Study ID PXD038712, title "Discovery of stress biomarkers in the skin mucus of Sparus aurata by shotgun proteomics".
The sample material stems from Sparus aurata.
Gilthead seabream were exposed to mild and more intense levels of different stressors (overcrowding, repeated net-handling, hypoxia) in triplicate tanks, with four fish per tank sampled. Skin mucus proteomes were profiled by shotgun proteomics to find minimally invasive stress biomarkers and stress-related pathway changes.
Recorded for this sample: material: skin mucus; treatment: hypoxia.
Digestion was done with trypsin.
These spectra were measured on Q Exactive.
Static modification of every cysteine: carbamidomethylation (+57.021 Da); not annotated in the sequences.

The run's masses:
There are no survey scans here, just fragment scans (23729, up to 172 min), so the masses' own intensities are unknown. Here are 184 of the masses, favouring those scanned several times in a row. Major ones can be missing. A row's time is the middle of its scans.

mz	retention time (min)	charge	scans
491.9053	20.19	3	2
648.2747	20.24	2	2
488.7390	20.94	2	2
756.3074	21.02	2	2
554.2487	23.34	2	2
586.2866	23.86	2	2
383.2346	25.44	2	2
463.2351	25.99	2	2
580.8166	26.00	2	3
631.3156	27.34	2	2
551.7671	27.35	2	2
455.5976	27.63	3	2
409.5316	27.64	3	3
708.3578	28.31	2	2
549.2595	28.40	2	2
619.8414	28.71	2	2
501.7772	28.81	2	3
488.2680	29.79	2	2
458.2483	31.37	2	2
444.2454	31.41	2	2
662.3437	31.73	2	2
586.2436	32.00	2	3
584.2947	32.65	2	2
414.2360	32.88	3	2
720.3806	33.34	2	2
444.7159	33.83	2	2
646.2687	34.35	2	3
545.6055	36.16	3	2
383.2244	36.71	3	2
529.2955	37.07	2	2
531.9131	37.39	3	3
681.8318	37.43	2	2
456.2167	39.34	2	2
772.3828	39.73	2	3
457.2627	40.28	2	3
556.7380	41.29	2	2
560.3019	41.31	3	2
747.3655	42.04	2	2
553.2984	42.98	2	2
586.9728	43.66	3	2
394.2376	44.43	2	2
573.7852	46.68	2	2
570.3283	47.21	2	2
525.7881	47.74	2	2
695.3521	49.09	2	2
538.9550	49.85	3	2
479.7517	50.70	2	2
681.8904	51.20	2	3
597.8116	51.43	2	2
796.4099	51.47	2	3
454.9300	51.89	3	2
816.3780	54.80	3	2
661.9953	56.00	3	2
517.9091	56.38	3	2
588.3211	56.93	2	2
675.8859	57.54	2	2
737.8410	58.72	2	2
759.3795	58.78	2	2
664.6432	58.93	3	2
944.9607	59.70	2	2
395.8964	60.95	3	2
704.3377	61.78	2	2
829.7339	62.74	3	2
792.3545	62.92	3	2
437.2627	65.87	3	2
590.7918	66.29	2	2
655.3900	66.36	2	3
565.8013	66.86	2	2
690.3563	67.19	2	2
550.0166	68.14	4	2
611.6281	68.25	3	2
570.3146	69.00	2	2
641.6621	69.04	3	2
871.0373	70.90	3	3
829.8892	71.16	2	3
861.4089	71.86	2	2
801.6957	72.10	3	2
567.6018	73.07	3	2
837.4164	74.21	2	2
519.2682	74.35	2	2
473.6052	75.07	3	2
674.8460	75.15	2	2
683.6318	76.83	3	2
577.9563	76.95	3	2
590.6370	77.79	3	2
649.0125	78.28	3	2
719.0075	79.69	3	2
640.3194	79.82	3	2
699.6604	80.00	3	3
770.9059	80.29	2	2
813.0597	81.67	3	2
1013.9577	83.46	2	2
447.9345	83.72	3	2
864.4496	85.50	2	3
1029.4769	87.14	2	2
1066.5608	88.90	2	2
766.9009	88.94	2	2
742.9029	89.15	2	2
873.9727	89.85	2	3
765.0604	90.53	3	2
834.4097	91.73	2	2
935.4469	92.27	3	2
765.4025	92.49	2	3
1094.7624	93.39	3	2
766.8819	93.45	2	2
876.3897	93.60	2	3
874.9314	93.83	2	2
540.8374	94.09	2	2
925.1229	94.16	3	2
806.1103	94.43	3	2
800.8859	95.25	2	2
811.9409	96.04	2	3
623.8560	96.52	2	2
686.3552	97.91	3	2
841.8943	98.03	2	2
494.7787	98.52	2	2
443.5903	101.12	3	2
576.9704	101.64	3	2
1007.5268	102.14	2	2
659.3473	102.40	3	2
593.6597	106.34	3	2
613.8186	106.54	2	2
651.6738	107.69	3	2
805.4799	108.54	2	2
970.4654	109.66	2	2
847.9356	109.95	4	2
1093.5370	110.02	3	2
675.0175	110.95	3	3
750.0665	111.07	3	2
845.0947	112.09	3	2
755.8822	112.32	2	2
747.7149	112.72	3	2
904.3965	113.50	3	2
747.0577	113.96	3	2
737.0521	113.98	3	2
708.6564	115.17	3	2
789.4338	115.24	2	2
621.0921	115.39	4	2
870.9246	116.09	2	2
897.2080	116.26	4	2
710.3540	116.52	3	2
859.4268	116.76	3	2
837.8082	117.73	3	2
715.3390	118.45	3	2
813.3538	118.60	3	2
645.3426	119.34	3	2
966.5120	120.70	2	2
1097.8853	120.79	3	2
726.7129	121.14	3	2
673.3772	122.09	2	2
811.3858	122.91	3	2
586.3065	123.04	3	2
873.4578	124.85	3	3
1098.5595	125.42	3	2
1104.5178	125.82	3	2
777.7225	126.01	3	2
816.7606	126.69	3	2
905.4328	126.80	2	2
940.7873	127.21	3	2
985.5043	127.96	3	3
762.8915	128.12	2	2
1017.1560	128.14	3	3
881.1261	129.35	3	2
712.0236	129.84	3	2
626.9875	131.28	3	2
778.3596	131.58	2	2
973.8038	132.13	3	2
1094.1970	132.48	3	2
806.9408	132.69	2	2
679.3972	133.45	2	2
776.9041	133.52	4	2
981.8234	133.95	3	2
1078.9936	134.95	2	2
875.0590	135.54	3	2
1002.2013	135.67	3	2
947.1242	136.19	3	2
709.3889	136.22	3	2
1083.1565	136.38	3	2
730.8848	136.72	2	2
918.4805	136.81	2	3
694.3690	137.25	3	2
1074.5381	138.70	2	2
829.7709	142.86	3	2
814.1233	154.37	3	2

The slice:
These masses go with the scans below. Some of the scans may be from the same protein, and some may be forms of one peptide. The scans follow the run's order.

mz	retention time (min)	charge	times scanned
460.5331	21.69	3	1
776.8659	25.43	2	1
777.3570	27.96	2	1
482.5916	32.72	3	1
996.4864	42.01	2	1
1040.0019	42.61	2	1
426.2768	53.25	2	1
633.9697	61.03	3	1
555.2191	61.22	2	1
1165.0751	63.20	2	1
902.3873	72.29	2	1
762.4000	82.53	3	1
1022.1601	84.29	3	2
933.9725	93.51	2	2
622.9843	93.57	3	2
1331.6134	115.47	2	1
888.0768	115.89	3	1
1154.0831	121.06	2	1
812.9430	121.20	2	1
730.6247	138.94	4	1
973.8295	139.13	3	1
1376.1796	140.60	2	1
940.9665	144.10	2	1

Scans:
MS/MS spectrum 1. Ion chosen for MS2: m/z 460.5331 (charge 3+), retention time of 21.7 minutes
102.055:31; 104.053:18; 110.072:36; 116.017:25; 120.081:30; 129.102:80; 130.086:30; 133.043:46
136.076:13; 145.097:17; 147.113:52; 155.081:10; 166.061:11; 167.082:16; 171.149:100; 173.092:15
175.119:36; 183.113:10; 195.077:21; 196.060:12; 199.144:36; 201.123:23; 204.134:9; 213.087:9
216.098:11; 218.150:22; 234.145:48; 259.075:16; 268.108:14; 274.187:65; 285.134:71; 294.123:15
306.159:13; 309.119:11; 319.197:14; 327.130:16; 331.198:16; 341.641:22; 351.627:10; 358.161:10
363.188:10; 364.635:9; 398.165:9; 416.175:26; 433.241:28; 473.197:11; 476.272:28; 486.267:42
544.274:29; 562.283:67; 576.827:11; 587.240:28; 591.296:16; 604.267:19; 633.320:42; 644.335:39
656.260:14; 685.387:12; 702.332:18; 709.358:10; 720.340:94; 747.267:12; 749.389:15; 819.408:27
First choice: FHMGNCAENTAK
Reliability: near certain
Source protein: acetyl-CoA C-acetyltransferase (ACAT1, A0A671W2S9)
Annotated peaks: 102.06 [imm. E], 104.05 [imm. M], 110.07 [imm. H], 120.08 [imm. F], 129.10 [y1-H2O+], 130.09 [y1-NH3+], 133.04 [imm. C(cam)], 147.11 [y1+], 201.12 [y2-NH3+], 218.15 [y2+], 285.13 [b2+], 294.12 [b5++], 319.20 [y3+], 398.17 [b3-H2O+], 416.18 [b3+], 433.24 [y4+], 473.20 [b4+], 544.27 [y5-H2O+], 562.28 [y5+], 587.24 [b5+], 633.32 [y6+], 747.27 [b6+]

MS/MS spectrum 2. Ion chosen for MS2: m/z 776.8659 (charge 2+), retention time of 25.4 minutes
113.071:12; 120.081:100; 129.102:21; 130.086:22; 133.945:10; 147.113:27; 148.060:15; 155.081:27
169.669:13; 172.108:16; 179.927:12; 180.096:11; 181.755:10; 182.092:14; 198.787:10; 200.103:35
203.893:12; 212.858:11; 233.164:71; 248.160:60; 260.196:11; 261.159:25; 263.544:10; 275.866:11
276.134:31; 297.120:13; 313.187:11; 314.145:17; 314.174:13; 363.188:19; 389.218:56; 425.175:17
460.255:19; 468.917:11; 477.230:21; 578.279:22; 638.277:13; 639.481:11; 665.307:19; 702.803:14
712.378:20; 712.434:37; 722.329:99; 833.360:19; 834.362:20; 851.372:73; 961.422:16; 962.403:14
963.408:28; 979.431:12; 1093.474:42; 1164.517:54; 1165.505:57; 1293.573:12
First choice: LFQANQEGSTNDTK
Reliability: near certain
Source protein: Uncharacterized protein (A0A671UBK6)
Annotated peaks: 120.08 [imm. F], 129.10 [y1-H2O+], 130.09 [y1-NH3+], 147.11 [y1+], 172.11 [int(QA-CO)], 200.10 [int(QA)], 233.16 [a2+], 248.16 [y2+], 261.16 [b2+], 276.13 [int(FQ)], 314.15 [int(QAN)], 363.19 [y3+], 389.22 [b3+], 460.26 [b4+], 477.23 [y4+], 578.28 [y5+], 638.28 [y12-NH3++], 665.31 [y6+], 722.33 [y7+], 833.36 [y8-H2O+], 834.36 [y8-H2O+ iso1], 851.37 [y8+], 961.42 [y9-H2O+], 962.40 [y9-NH3+], 979.43 [y9+], 1093.47 [y10+], 1164.52 [y11+]

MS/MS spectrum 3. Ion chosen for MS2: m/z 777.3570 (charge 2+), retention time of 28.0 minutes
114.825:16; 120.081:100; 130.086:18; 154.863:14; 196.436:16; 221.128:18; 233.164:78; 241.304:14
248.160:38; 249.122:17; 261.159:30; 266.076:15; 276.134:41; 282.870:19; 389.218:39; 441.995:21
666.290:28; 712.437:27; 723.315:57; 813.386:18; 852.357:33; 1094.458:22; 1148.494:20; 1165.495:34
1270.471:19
Compared with scan 2, this peptide measures about 0.98 Da heavier. The peaks in common include that scan's b2+, b3+ and y2+. Shifted by that mass: that scan's y6+ to 666.29, y7+ to 723.32, y8+ to 852.36, y10+ to 1094.46, y11+ to 1165.50.
First choice: LFQANQEGSTN(+0.98)DTK
Reliability: very likely
Source protein: Uncharacterized protein (A0A671UBK6)
Annotated peaks: 120.08 [imm. F], 130.09 [y1-NH3+], 233.16 [a2+], 248.16 [y2+], 261.16 [b2+], 276.13 [int(FQ)], 389.22 [b3+], 666.29 [y6+], 723.32 [y7+], 813.39 [b7-H2O+], 852.36 [y8+], 1094.46 [y10+], 1165.50 [y11+]

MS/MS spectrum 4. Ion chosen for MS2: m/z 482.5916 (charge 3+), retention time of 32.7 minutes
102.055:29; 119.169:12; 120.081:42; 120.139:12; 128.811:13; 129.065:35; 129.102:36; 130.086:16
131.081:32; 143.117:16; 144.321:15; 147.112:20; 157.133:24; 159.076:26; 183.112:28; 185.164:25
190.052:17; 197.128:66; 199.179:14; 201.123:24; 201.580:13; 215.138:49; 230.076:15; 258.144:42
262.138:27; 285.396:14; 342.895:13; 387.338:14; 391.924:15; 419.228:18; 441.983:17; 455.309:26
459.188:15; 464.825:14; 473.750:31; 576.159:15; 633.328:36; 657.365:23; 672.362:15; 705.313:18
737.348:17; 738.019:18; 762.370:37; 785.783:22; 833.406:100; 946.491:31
First choice: TVADIQGGDVKTNK
Reliability: likely
Source protein: Xin actin binding repeat containing 2 (XIRP2, A0A671YCX2), if the peptide is right
Annotated peaks: 129.10 [y1-H2O+], 130.09 [y1-NH3+], 131.08 [y2++], 147.11 [y1+], 183.11 [b2-H2O+], 201.12 [b2+], 473.75 [y9++], 946.49 [y9+]

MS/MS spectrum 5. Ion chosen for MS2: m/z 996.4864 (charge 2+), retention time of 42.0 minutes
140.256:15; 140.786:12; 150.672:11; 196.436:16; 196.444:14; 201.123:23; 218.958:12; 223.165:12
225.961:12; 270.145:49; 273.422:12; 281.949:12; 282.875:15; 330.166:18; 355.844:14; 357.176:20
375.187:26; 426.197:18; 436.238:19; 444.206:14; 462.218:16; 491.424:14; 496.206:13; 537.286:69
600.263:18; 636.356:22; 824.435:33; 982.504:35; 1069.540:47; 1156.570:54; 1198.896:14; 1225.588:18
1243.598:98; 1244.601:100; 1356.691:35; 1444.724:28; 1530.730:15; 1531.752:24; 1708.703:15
First choice: SSLSSSSLSSSSASTVTSTTK
Reliability: near certain
Source protein: Keratin, type I cytoskeletal 13-like (LOC115575999, A0A671WEC4) (or a close relative)
Annotated peaks: 201.12 [int(SL)], 270.15 [b3-H2O+], 357.18 [b4-H2O+], 375.19 [b4+], 436.24 [y4+], 444.21 [b5-H2O+], 462.22 [b5+], 537.29 [y5+], 636.36 [y6+], 824.44 [y8+], 982.50 [y10+], 1069.54 [y11+], 1156.57 [y12+], 1225.59 [y13-H2O+], 1243.60 [y13+], 1244.60 [y13+ iso1], 1356.69 [y14+]

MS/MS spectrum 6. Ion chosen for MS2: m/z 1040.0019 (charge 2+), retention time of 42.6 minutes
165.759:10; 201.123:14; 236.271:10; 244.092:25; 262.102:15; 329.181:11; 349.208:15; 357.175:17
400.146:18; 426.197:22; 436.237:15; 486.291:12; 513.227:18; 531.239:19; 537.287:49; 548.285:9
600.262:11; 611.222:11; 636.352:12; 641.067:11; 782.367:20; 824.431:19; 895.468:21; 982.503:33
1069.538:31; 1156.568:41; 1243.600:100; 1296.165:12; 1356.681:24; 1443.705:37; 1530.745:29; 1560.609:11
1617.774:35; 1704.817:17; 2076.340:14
Against scan 5, the neutral mass is about 87.03 Da heavier. Shared peaks include that scan's y5+, y6+, y8+, y10+, y11+, y12+, y13+ and y14+.
First choice: SSSLSSSSLSSSSASTVTSTTK
Reliability: near certain
Source protein: Keratin, type I cytoskeletal 13-like (LOC115575999, A0A671WEC4) (or a close relative)
Annotated peaks: 201.12 [int(SL)], 244.09 [b3-H2O+], 262.10 [b3+], 349.21 [y3+], 357.18 [b4-H2O+], 436.24 [y4+], 531.24 [b6-H2O+], 537.29 [y5+], 636.35 [y6+], 824.43 [y8+], 895.47 [y9+], 982.50 [y10+], 1069.54 [y11+], 1156.57 [y12+], 1243.60 [y13+], 1356.68 [y14+], 1443.71 [y15+], 1530.75 [y16+], 1617.77 [y17+], 1704.82 [y18+]

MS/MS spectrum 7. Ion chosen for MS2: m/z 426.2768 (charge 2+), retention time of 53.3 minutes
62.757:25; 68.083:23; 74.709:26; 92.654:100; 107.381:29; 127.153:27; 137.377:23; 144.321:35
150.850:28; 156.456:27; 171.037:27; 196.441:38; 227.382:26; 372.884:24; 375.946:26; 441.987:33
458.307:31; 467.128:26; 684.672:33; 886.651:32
First choice: KAPPLVAR
Reliability: toss-up
Source protein: Sidoreflexin (SFXN2, A0A671X6B9), if the peptide is right
Annotated peaks: 458.31 [y4+]

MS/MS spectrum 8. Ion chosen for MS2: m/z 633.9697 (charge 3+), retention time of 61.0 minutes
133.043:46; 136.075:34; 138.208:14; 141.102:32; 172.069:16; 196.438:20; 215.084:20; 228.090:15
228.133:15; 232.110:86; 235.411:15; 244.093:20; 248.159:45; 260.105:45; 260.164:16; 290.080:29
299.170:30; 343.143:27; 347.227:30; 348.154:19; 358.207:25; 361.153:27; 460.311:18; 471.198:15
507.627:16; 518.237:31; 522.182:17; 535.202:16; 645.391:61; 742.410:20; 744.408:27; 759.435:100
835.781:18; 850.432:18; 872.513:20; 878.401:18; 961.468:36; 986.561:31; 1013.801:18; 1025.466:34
First choice: CVTYTCENINGQLVTK
Reliability: near certain
Source protein: Uncharacterized protein (A0A671UBK6)
Annotated peaks: 133.04 [a1+], 136.08 [imm. Y], 172.07 [int(NG)], 228.13 [int(NI)], 232.11 [a2+], 244.09 [int(EN)], 248.16 [y2+], 260.11 [b2+], 290.08 [int(CE)], 299.17 [int(GQL)], 343.14 [b3-H2O+], 347.23 [y3+], 361.15 [b3+], 460.31 [y4+], 645.39 [y6+], 742.41 [y7-NH3+], 759.44 [y7+], 872.51 [y8+], 986.56 [y9+]

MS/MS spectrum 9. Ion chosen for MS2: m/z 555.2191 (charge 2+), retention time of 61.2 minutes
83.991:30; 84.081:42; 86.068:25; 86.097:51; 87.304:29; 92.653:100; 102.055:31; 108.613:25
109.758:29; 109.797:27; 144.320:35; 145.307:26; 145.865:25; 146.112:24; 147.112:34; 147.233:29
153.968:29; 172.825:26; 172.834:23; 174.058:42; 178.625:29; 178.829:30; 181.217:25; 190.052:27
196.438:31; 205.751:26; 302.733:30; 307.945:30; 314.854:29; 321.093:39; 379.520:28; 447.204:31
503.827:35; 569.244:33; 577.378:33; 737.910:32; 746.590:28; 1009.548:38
First choice: (+42.01)-MM(+15.99)MSSYSSK
Reliability: likely
Other possibilities: (+42.01)-M(+15.99)MMSSYSSK (long shot)
Source protein: Keratin, type I cytoskeletal 13-like (LOC115575999, A0A671WEC4) (or a close relative)
Annotated peaks for the leading candidate: 84.08 [imm. K-NH3], 147.11 [y1+], 174.06 [b1+], 321.09 [b2+]

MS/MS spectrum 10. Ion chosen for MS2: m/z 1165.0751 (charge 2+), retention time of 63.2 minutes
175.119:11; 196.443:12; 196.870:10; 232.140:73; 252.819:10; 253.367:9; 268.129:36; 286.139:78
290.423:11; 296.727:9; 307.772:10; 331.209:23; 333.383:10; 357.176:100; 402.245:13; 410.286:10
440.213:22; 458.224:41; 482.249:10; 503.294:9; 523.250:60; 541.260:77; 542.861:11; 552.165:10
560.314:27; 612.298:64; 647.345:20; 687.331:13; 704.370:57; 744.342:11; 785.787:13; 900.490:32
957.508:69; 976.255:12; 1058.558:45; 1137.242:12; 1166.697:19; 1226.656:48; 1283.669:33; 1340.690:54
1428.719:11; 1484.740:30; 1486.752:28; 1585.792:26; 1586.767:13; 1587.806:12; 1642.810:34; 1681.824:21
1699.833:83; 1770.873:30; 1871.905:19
First choice: (+42.01)-ATAATTAGGTGSGGPATGPVGSGTAVGR
Reliability: near certain
Source protein: SWI/SNF related, matrix associated, actin dependent regulator of chromatin subfamily c member 2 (smarcc1a, A0A671UVZ3)
Annotated peaks: 175.12 [y1+], 232.14 [y2+], 268.13 [b3-H2O+], 286.14 [b3+], 331.21 [y3+], 357.18 [b4+], 402.25 [y4+], 440.21 [b5-H2O+], 458.22 [b5+], 503.29 [y5+], 541.26 [b6-H2O+], 560.31 [y6+], 612.30 [b7-H2O+], 647.35 [y7+], 687.33 [b8+], 704.37 [y8+], 900.49 [y10+], 957.51 [y11+], 1058.56 [y12+], 1226.66 [y14+], 1283.67 [y15+], 1340.69 [y16+], 1484.74 [y18+], 1585.79 [y19+], 1642.81 [y20+], 1681.82 [y21-H2O+], 1699.83 [y21+], 1770.87 [y22+], 1871.91 [y23+]

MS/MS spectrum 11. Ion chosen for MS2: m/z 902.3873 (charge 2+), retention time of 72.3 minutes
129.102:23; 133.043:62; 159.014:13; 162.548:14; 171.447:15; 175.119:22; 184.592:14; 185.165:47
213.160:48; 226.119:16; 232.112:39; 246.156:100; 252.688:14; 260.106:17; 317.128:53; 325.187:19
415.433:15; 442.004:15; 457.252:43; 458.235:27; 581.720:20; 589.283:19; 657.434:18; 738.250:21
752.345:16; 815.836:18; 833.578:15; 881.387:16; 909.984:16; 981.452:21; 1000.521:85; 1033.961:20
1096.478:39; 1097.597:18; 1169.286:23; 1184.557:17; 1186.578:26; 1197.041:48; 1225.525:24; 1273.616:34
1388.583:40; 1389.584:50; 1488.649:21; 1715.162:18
First choice: GVCVYENTEYMPN(+0.98)AR
Reliability: very likely
Source protein: Uncharacterized protein (A0A671UBK6)
Annotated peaks: 129.10 [a2+], 133.04 [imm. C(cam)], 175.12 [y1+], 246.16 [y2+], 317.13 [b3+], 458.24 [y4+], 589.28 [y5+], 752.35 [y6+], 815.84 [y13-NH3++], 881.39 [y7+], 1096.48 [y9+], 1225.53 [y10+], 1388.58 [y11+], 1389.58 [y11+ iso1]

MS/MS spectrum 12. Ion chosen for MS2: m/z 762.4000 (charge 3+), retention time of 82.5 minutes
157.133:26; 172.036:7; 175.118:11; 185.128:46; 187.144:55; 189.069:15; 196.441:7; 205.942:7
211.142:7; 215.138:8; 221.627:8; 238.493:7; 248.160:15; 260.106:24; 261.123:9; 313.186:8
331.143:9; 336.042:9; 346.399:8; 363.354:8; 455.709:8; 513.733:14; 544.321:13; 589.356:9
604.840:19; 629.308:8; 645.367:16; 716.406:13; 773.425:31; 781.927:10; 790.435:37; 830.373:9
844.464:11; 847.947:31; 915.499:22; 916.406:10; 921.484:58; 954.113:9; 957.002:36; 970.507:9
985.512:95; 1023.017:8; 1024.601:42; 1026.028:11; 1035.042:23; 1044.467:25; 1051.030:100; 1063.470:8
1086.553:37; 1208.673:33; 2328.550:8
First choice: IAMGAFDNTRPPVAAGATGLAQR
Reliability: near certain
Source protein: Medium-chain specific acyl-CoA dehydrogenase, mitochondrial (ACADM, A0A671WIF2)
Annotated peaks: 157.13 [a2+], 175.12 [y1+], 185.13 [b2+], 189.07 [int(MG)], 260.11 [int(AMG)], 313.19 [int(LAQ)], 331.14 [int(AMGA)], 544.32 [y5+], 604.84 [y13++], 645.37 [y6+], 716.41 [y7+], 773.43 [y8+], 781.93 [y16-NH3++], 790.44 [y16++], 844.46 [y9+], 847.95 [y17++], 915.50 [y10+], 921.48 [y18++], 957.00 [y19++], 985.51 [y20++], 1051.03 [y21++], 1086.55 [y22++], 1208.67 [y13+]

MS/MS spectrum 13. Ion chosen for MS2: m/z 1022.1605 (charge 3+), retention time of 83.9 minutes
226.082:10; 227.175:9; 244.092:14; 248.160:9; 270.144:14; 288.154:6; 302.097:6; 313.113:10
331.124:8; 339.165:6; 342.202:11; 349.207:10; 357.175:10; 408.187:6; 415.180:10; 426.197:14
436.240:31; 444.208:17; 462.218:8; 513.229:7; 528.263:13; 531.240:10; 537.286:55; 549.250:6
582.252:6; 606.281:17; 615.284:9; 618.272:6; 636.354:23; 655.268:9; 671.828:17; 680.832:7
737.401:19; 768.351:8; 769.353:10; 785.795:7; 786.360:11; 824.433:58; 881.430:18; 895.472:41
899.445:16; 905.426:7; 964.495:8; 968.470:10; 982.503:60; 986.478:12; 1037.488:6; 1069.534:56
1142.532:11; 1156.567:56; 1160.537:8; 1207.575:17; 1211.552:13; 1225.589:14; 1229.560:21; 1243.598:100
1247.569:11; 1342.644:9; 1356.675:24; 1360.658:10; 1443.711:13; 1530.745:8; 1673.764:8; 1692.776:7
Compared with scan 6, this peptide measures about 985.47 Da heavier. Shared peaks include that scan's y9+, y10+, y11+, y12+, y13+, y14+, y15+ and y16+. Moved by the same mass: scan 6's b3+ to 1247.57 (b14+ here).
First choice: LLDGEGGGSISSSSLSSSSLSSSSASTVTSTTK
Reliability: near certain
Source protein: Keratin, type I cytoskeletal 13-like (LOC115575999, A0A671WEC4) (or a close relative)
Annotated peaks: 226.08 [int(GEG-H2O)], 227.18 [b2+], 244.09 [int(GEG)], 248.16 [y2+], 270.14 [int(SIS-H2O)], 288.15 [int(SIS)], 302.10 [int(DGE)], 342.20 [b3+], 349.21 [y3+], 415.18 [int(LDGE)], 436.24 [y4+], 528.26 [b5+], 537.29 [y5+], 636.35 [y6+], 737.40 [y7+], 768.35 [b9-H2O+], 786.36 [b9+], 824.43 [y8+], 881.43 [b10-H2O+], 895.47 [y9+], 899.45 [b10+], 964.50 [y10-H2O+], 968.47 [b11-H2O+], 982.50 [y10+], 986.48 [b11+], 1069.53 [y11+], 1142.53 [b13-H2O+], 1156.57 [y12+], 1160.54 [b13+], 1225.59 [y13-H2O+], 1229.56 [b14-H2O+], 1243.60 [y13+], 1247.57 [b14+], 1342.64 [b15-H2O+], 1356.68 [y14+], 1360.66 [b15+], 1443.71 [y15+], 1530.75 [y16+]

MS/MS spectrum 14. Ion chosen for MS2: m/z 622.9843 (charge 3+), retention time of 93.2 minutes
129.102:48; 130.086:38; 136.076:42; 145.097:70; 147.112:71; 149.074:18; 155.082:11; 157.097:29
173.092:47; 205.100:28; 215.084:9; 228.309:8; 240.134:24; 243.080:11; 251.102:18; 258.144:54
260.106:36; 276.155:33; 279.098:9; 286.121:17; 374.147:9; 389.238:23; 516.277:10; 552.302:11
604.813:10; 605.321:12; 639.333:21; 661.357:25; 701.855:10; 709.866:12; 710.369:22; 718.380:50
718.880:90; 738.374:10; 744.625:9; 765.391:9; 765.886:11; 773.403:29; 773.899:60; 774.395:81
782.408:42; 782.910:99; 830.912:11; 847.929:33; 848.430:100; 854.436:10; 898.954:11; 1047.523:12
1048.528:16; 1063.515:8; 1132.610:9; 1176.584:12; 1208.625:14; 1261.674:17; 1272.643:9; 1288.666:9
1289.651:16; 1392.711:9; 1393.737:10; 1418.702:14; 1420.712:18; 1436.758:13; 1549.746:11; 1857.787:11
First choice: ATMQNLNDRLASYLEK
Reliability: near certain
Source protein: Keratin, type I cytoskeletal 13-like (LOC115575999, A0A671WEC4) (or a close relative)
Annotated peaks: 129.10 [y1-H2O+], 130.09 [y1-NH3+], 136.08 [imm. Y], 145.10 [a2+], 147.11 [y1+], 155.08 [b2-H2O+], 173.09 [b2+], 251.10 [int(SY)], 258.14 [y2-H2O+], 260.11 [int(MQ)], 276.16 [y2+], 286.12 [b3-H2O+], 374.15 [int(MQN)], 389.24 [y3+], 552.30 [y4+], 604.81 [y10++], 605.32 [y10++ iso1], 639.33 [y5+], 661.36 [y11++], 709.87 [y12-NH3++], 710.37 [y6+], 718.38 [y12++], 773.40 [y13-H2O++], 773.90 [y13-NH3++], 774.40 [y13-NH3++ iso1], 782.41 [y13++], 847.93 [y14++], 1208.63 [y10+]

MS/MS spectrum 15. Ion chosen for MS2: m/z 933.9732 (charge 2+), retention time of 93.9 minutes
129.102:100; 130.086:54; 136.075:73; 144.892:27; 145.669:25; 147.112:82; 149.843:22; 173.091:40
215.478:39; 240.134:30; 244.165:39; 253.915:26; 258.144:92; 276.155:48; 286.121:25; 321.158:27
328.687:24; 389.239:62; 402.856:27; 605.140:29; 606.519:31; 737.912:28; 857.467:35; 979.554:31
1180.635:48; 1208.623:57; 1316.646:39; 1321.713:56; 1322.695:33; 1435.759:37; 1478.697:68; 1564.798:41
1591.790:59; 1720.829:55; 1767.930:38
Same neutral mass as scan 14, in a different charge state. Recurring here: scan 14's b2+, y1+, y2+, y3+ and y10+.
First choice: ATMQNLNDRLASYLEK
Reliability: near certain
Source protein: Keratin, type I cytoskeletal 13-like (LOC115575999, A0A671WEC4) (or a close relative)
Annotated peaks: 129.10 [y1-H2O+], 130.09 [y1-NH3+], 136.08 [imm. Y], 147.11 [y1+], 173.09 [b2+], 258.14 [y2-H2O+], 276.16 [y2+], 286.12 [b3-H2O+], 389.24 [y3+], 979.55 [y8+], 1208.62 [y10+], 1321.71 [y11+], 1435.76 [y12+], 1478.70 [b13+], 1591.79 [b14+], 1720.83 [b15+]

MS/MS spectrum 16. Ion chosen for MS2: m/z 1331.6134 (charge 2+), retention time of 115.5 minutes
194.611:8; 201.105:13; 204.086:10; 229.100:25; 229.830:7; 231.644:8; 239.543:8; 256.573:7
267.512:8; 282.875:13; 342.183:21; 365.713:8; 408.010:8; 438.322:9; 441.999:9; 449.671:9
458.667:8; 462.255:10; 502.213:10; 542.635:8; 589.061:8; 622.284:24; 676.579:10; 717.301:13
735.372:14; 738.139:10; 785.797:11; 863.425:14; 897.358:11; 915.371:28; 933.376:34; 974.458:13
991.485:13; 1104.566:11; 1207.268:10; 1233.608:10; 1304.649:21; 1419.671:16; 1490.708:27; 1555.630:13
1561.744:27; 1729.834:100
First choice: PMLCGGTSEPAAADAEIQQLCDTVK
Reliability: near certain
Source protein: Cystatin-B (LOC115570104, A0A671WCN9)
Annotated peaks: 201.11 [a2+], 229.10 [b2+], 342.18 [b3+], 462.26 [y4+], 502.21 [b4+], 622.28 [y5+], 717.30 [b7+], 735.37 [y6+], 863.43 [y7+], 915.37 [b9-H2O+], 933.38 [b9+], 974.46 [y8-NH3+], 991.49 [y8+], 1104.57 [y9+], 1233.61 [y10+], 1304.65 [y11+], 1419.67 [y12+], 1490.71 [y13+], 1561.74 [y14+], 1729.83 [y16+]

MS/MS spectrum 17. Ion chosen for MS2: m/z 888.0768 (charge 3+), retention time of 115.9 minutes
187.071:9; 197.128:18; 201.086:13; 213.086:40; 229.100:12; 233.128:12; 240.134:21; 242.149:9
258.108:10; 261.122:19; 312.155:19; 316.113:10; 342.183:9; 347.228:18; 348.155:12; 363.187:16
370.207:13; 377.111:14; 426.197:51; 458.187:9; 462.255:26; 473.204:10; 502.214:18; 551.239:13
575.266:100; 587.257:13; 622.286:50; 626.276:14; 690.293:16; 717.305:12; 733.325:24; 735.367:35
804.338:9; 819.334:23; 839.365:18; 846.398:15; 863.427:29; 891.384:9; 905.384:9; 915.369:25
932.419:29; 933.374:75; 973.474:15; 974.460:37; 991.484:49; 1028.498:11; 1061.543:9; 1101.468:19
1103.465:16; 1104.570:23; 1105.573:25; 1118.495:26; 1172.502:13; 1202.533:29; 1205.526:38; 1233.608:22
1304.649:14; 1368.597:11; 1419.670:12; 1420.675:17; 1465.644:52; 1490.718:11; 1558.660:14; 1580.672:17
The same neutral mass as scan 16, in a different charge state and at about the same time. Recurring here: scan 16's y6+, y7+, y8+, y9+, y10+, y11+, y12+ and y13+.
First choice: PMLCGGTSEPAAADAEIQQLCDTVK
Reliability: near certain
Source protein: Cystatin-B (LOC115570104, A0A671WCN9)
Annotated peaks: 187.07 [int(AD)], 201.09 [int(AE)], 229.10 [b2+], 240.13 [int(PAA)], 242.15 [int(IQ)], 258.11 [int(AAD)], 316.11 [int(DAE)], 342.18 [b3+], 347.23 [y3+], 370.21 [int(IQQ)], 377.11 [int(CDT)], 426.20 [int(PAAAD)], 462.26 [y4+], 502.21 [b4+], 622.29 [y5+], 717.31 [b7+], 735.37 [y6+], 804.34 [b8+], 846.40 [y7-NH3+], 863.43 [y7+], 905.38 [a9+], 915.37 [b9-H2O+], 933.37 [b9+], 974.46 [y8-NH3+], 991.48 [y8+], 1101.47 [b11+], 1104.57 [y9+], 1105.57 [y9+ iso1], 1172.50 [b12+], 1233.61 [y10+], 1304.65 [y11+], 1419.67 [y12+], 1420.68 [y12+ iso1], 1490.72 [y13+], 1558.66 [b16+]

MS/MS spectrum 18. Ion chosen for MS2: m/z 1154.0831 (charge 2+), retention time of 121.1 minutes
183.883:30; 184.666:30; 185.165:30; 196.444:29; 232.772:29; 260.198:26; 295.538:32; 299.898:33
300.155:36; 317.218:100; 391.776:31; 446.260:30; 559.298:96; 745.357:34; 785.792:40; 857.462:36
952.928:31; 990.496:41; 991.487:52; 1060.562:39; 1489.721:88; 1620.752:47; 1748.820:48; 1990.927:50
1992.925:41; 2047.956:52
First choice: VLDELTMSRSDLEMQIEGLK
Reliability: very likely
Source protein: Keratin, type I cytoskeletal 13-like (LOC115575999, A0A671WEC4) (or a close relative)
Annotated peaks: 185.17 [a2+], 260.20 [y2+], 300.16 [int(IEG)], 317.22 [y3+], 446.26 [y4+], 745.36 [b13++], 990.50 [y17++], 1060.56 [y9+], 1489.72 [b13+], 1620.75 [b14+], 1748.82 [b15+], 1990.93 [b17+], 2047.96 [b18+]

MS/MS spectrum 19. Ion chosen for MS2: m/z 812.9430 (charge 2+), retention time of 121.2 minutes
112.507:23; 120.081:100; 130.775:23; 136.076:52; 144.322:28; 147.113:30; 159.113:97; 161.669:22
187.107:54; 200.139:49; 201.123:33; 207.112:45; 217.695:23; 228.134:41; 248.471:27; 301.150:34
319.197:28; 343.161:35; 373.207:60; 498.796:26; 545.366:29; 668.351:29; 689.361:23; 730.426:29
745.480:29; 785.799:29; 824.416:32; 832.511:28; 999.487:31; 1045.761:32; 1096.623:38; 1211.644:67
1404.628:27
First choice: SVNLDTYSLSLLTAK
Reliability: near certain
Source protein: Drebrin (si:dkey-40c11.2, A0A671Y814)
Annotated peaks: 136.08 [imm. Y], 147.11 [y1+], 159.11 [a2+], 187.11 [b2+], 200.14 [y2-H2O+], 201.12 [y2-NH3+], 228.13 [int(NL)], 301.15 [b3+], 319.20 [y3+], 343.16 [int(NLD)], 545.37 [y5+], 745.48 [y7+], 832.51 [y8+], 1096.62 [y10+], 1211.64 [y11+]

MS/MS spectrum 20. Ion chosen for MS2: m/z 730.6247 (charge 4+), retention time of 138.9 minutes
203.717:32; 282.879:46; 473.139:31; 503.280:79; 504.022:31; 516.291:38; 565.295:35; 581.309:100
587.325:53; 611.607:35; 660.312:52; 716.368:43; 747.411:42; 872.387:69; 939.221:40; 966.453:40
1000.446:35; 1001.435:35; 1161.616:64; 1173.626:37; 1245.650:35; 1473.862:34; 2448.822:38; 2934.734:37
First choice: TCRLEPDQPQSIIHALGSSLEANLNR
Reliability: very likely
Source protein: protein-arginine deiminase (PADI1, A0A671YIK1)
Annotated peaks: 516.29 [y4+], 587.33 [y5+], 660.31 [b5+], 716.37 [y6+], 872.39 [b7+], 1000.45 [b8+], 1173.63 [y11+]

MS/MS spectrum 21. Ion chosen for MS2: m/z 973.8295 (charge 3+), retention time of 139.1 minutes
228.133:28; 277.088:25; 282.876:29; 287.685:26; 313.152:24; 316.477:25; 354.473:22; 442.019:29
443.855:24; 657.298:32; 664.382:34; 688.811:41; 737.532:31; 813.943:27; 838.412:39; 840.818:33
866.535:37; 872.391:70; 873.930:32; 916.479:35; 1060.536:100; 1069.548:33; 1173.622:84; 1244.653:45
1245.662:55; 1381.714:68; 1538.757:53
First choice: TCRLEPDQPQSIIHALGSSLEANLNR
Reliability: toss-up
Source protein: protein-arginine deiminase (PADI1, A0A671YIK1), if the peptide is right
Annotated peaks: 228.13 [int(NL)], 313.15 [int(PQS)], 838.41 [b14++], 872.39 [b7+], 873.93 [b15++], 916.48 [y8+], 1060.54 [y10+], 1173.62 [y11+], 1244.65 [y12+], 1245.66 [y12+ iso1], 1381.71 [y13+], 1538.76 [b13+]

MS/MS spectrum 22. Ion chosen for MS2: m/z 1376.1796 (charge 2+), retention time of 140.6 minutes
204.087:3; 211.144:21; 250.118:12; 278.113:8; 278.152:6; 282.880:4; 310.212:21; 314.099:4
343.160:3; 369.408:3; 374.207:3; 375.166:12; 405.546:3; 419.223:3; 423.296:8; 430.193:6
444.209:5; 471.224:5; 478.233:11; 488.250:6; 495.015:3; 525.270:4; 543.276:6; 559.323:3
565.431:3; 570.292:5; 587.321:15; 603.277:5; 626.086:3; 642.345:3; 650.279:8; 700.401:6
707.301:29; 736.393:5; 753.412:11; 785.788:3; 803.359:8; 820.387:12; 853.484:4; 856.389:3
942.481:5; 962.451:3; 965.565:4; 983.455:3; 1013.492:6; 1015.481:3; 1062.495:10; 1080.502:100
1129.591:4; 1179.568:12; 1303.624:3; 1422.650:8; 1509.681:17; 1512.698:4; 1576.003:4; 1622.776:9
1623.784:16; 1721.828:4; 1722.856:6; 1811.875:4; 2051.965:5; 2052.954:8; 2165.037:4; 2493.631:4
First choice: NYPIVLSNEVLSNEVPYLGGDAEMK
Reliability: near certain
Source protein: protein-arginine deiminase (PADI1, A0A671YIK1)
Annotated peaks: 211.14 [int(PI)], 250.12 [a2+], 278.11 [b2+], 278.15 [y2+], 310.21 [int(PIV)], 343.16 [int(NEV)], 374.21 [int(YPI)], 375.17 [b3+], 423.30 [int(PIVL)], 430.19 [int(SNEV)], 444.21 [int(LSNE)], 471.22 [b4-NH3+], 478.23 [y4+], 488.25 [b4+], 559.32 [a5+], 570.29 [b5-NH3+], 587.32 [b5+], 603.28 [int(PYLGGD)], 650.28 [y6+], 700.40 [b6+], 707.30 [y7+], 803.36 [y8-NH3+], 820.39 [y8+], 983.46 [y9+], 1013.49 [b9-NH3+], 1062.50 [y10-H2O+], 1080.50 [y10+], 1129.59 [b10+], 1179.57 [y11+], 1422.65 [y13+], 1509.68 [y14+], 1622.78 [y15+], 1623.78 [y15+ iso1], 1721.83 [y16+], 2051.97 [y19+], 2052.95 [y19+ iso1], 2165.04 [y20+]

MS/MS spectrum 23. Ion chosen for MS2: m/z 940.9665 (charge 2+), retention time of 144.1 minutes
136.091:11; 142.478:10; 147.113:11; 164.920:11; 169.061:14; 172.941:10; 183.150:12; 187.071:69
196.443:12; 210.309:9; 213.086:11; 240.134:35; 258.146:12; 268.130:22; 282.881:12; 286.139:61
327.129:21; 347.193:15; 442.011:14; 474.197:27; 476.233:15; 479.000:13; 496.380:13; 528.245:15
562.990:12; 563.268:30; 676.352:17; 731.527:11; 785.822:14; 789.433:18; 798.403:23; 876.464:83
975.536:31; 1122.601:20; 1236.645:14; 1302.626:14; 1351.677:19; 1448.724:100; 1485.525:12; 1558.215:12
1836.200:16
First choice: EGVFPDNFVSILSEAEK
Reliability: near certain
Source protein: Osteoclast-stimulating factor 1 (CD2AP, A0A671TZT2)
Annotated peaks: 147.11 [y1+], 169.06 [b2-H2O+], 187.07 [b2+], 213.09 [int(PD)], 258.15 [a3+], 268.13 [b3-H2O+], 286.14 [b3+], 327.13 [int(PDN)], 347.19 [y3+], 474.20 [int(FPDN)], 476.23 [y4+], 563.27 [y5+], 676.35 [y6+], 789.43 [y7+], 798.40 [y14++], 876.46 [y8+], 975.54 [y9+], 1122.60 [y10+], 1236.65 [y11+], 1351.68 [y12+], 1448.72 [y13+]

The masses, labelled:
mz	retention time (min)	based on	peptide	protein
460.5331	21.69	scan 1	FHMGNCAENTAK	ACAT1
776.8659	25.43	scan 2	LFQANQEGSTNDTK	Uncharacterized protein (A0A671UBK6)
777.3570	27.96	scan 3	LFQANQEGSTN(+0.98)DTK	Uncharacterized protein (A0A671UBK6)
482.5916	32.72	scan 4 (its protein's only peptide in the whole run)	TVADIQGGDVKTNK (uncertain)	XIRP2, if the peptide is right (rests on one peptide)
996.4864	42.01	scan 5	SSLSSSSLSSSSASTVTSTTK	Keratin, type I cytoskeletal 13-like (A0A671WEC4) (or a close relative)
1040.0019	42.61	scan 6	SSSLSSSSLSSSSASTVTSTTK	Keratin, type I cytoskeletal 13-like (A0A671WEC4) (or a close relative)
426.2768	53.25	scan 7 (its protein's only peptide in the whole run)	KAPPLVAR (uncertain)	SFXN2, if the peptide is right (rests on one peptide)
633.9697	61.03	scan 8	CVTYTCENINGQLVTK	Uncharacterized protein (A0A671UBK6)
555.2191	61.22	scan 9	(+42.01)-MM(+15.99)MSSYSSK (site uncertain)	Keratin, type I cytoskeletal 13-like (A0A671WEC4) (or a close relative)
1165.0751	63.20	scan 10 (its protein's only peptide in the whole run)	(+42.01)-ATAATTAGGTGSGGPATGPVGSGTAVGR	smarcc1a (rests on one peptide)
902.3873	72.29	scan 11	GVCVYENTEYMPN(+0.98)AR	Uncharacterized protein (A0A671UBK6)
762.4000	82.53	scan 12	IAMGAFDNTRPPVAAGATGLAQR	ACADM
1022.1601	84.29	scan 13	LLDGEGGGSISSSSLSSSSLSSSSASTVTSTTK	Keratin, type I cytoskeletal 13-like (A0A671WEC4) (or a close relative)
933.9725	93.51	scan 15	ATMQNLNDRLASYLEK	Keratin, type I cytoskeletal 13-like (A0A671WEC4) (or a close relative)
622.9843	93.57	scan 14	ATMQNLNDRLASYLEK	Keratin, type I cytoskeletal 13-like (A0A671WEC4) (or a close relative)
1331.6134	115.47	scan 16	PMLCGGTSEPAAADAEIQQLCDTVK	Cystatin-B (A0A671WCN9)
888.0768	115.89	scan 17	PMLCGGTSEPAAADAEIQQLCDTVK	Cystatin-B (A0A671WCN9)
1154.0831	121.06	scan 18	VLDELTMSRSDLEMQIEGLK	Keratin, type I cytoskeletal 13-like (A0A671WEC4) (or a close relative)
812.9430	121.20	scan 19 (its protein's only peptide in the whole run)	SVNLDTYSLSLLTAK	si:dkey-40c11.2 (rests on one peptide)
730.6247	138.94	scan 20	TCRLEPDQPQSIIHALGSSLEANLNR	PADI1
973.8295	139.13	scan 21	TCRLEPDQPQSIIHALGSSLEANLNR (uncertain)	PADI1, if the peptide is right
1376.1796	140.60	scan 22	NYPIVLSNEVLSNEVPYLGGDAEMK	PADI1
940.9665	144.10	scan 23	EGVFPDNFVSILSEAEK	CD2AP

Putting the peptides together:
- Scans 2, 3, 8 and 11: 3 peptides of Uncharacterized protein (A0A671UBK6). These scans cover residues 438-451, 577-591 and 891-906 of its 1041 residues.
- Scans 5, 6, 9, 13, 14, 15 and 18: 6 peptides of Keratin, type I cytoskeletal 13-like (LOC115575999, A0A671WEC4). These scans cover residues 1-9, 101-116, 208-227 and 402-434 of its 461 residues.
- Scans 20 and 22: 2 peptides of protein-arginine deiminase (PADI1, A0A671YIK1). These scans cover residues 27-52 and 252-276 of its 696 residues. Scan 21 may belong here too.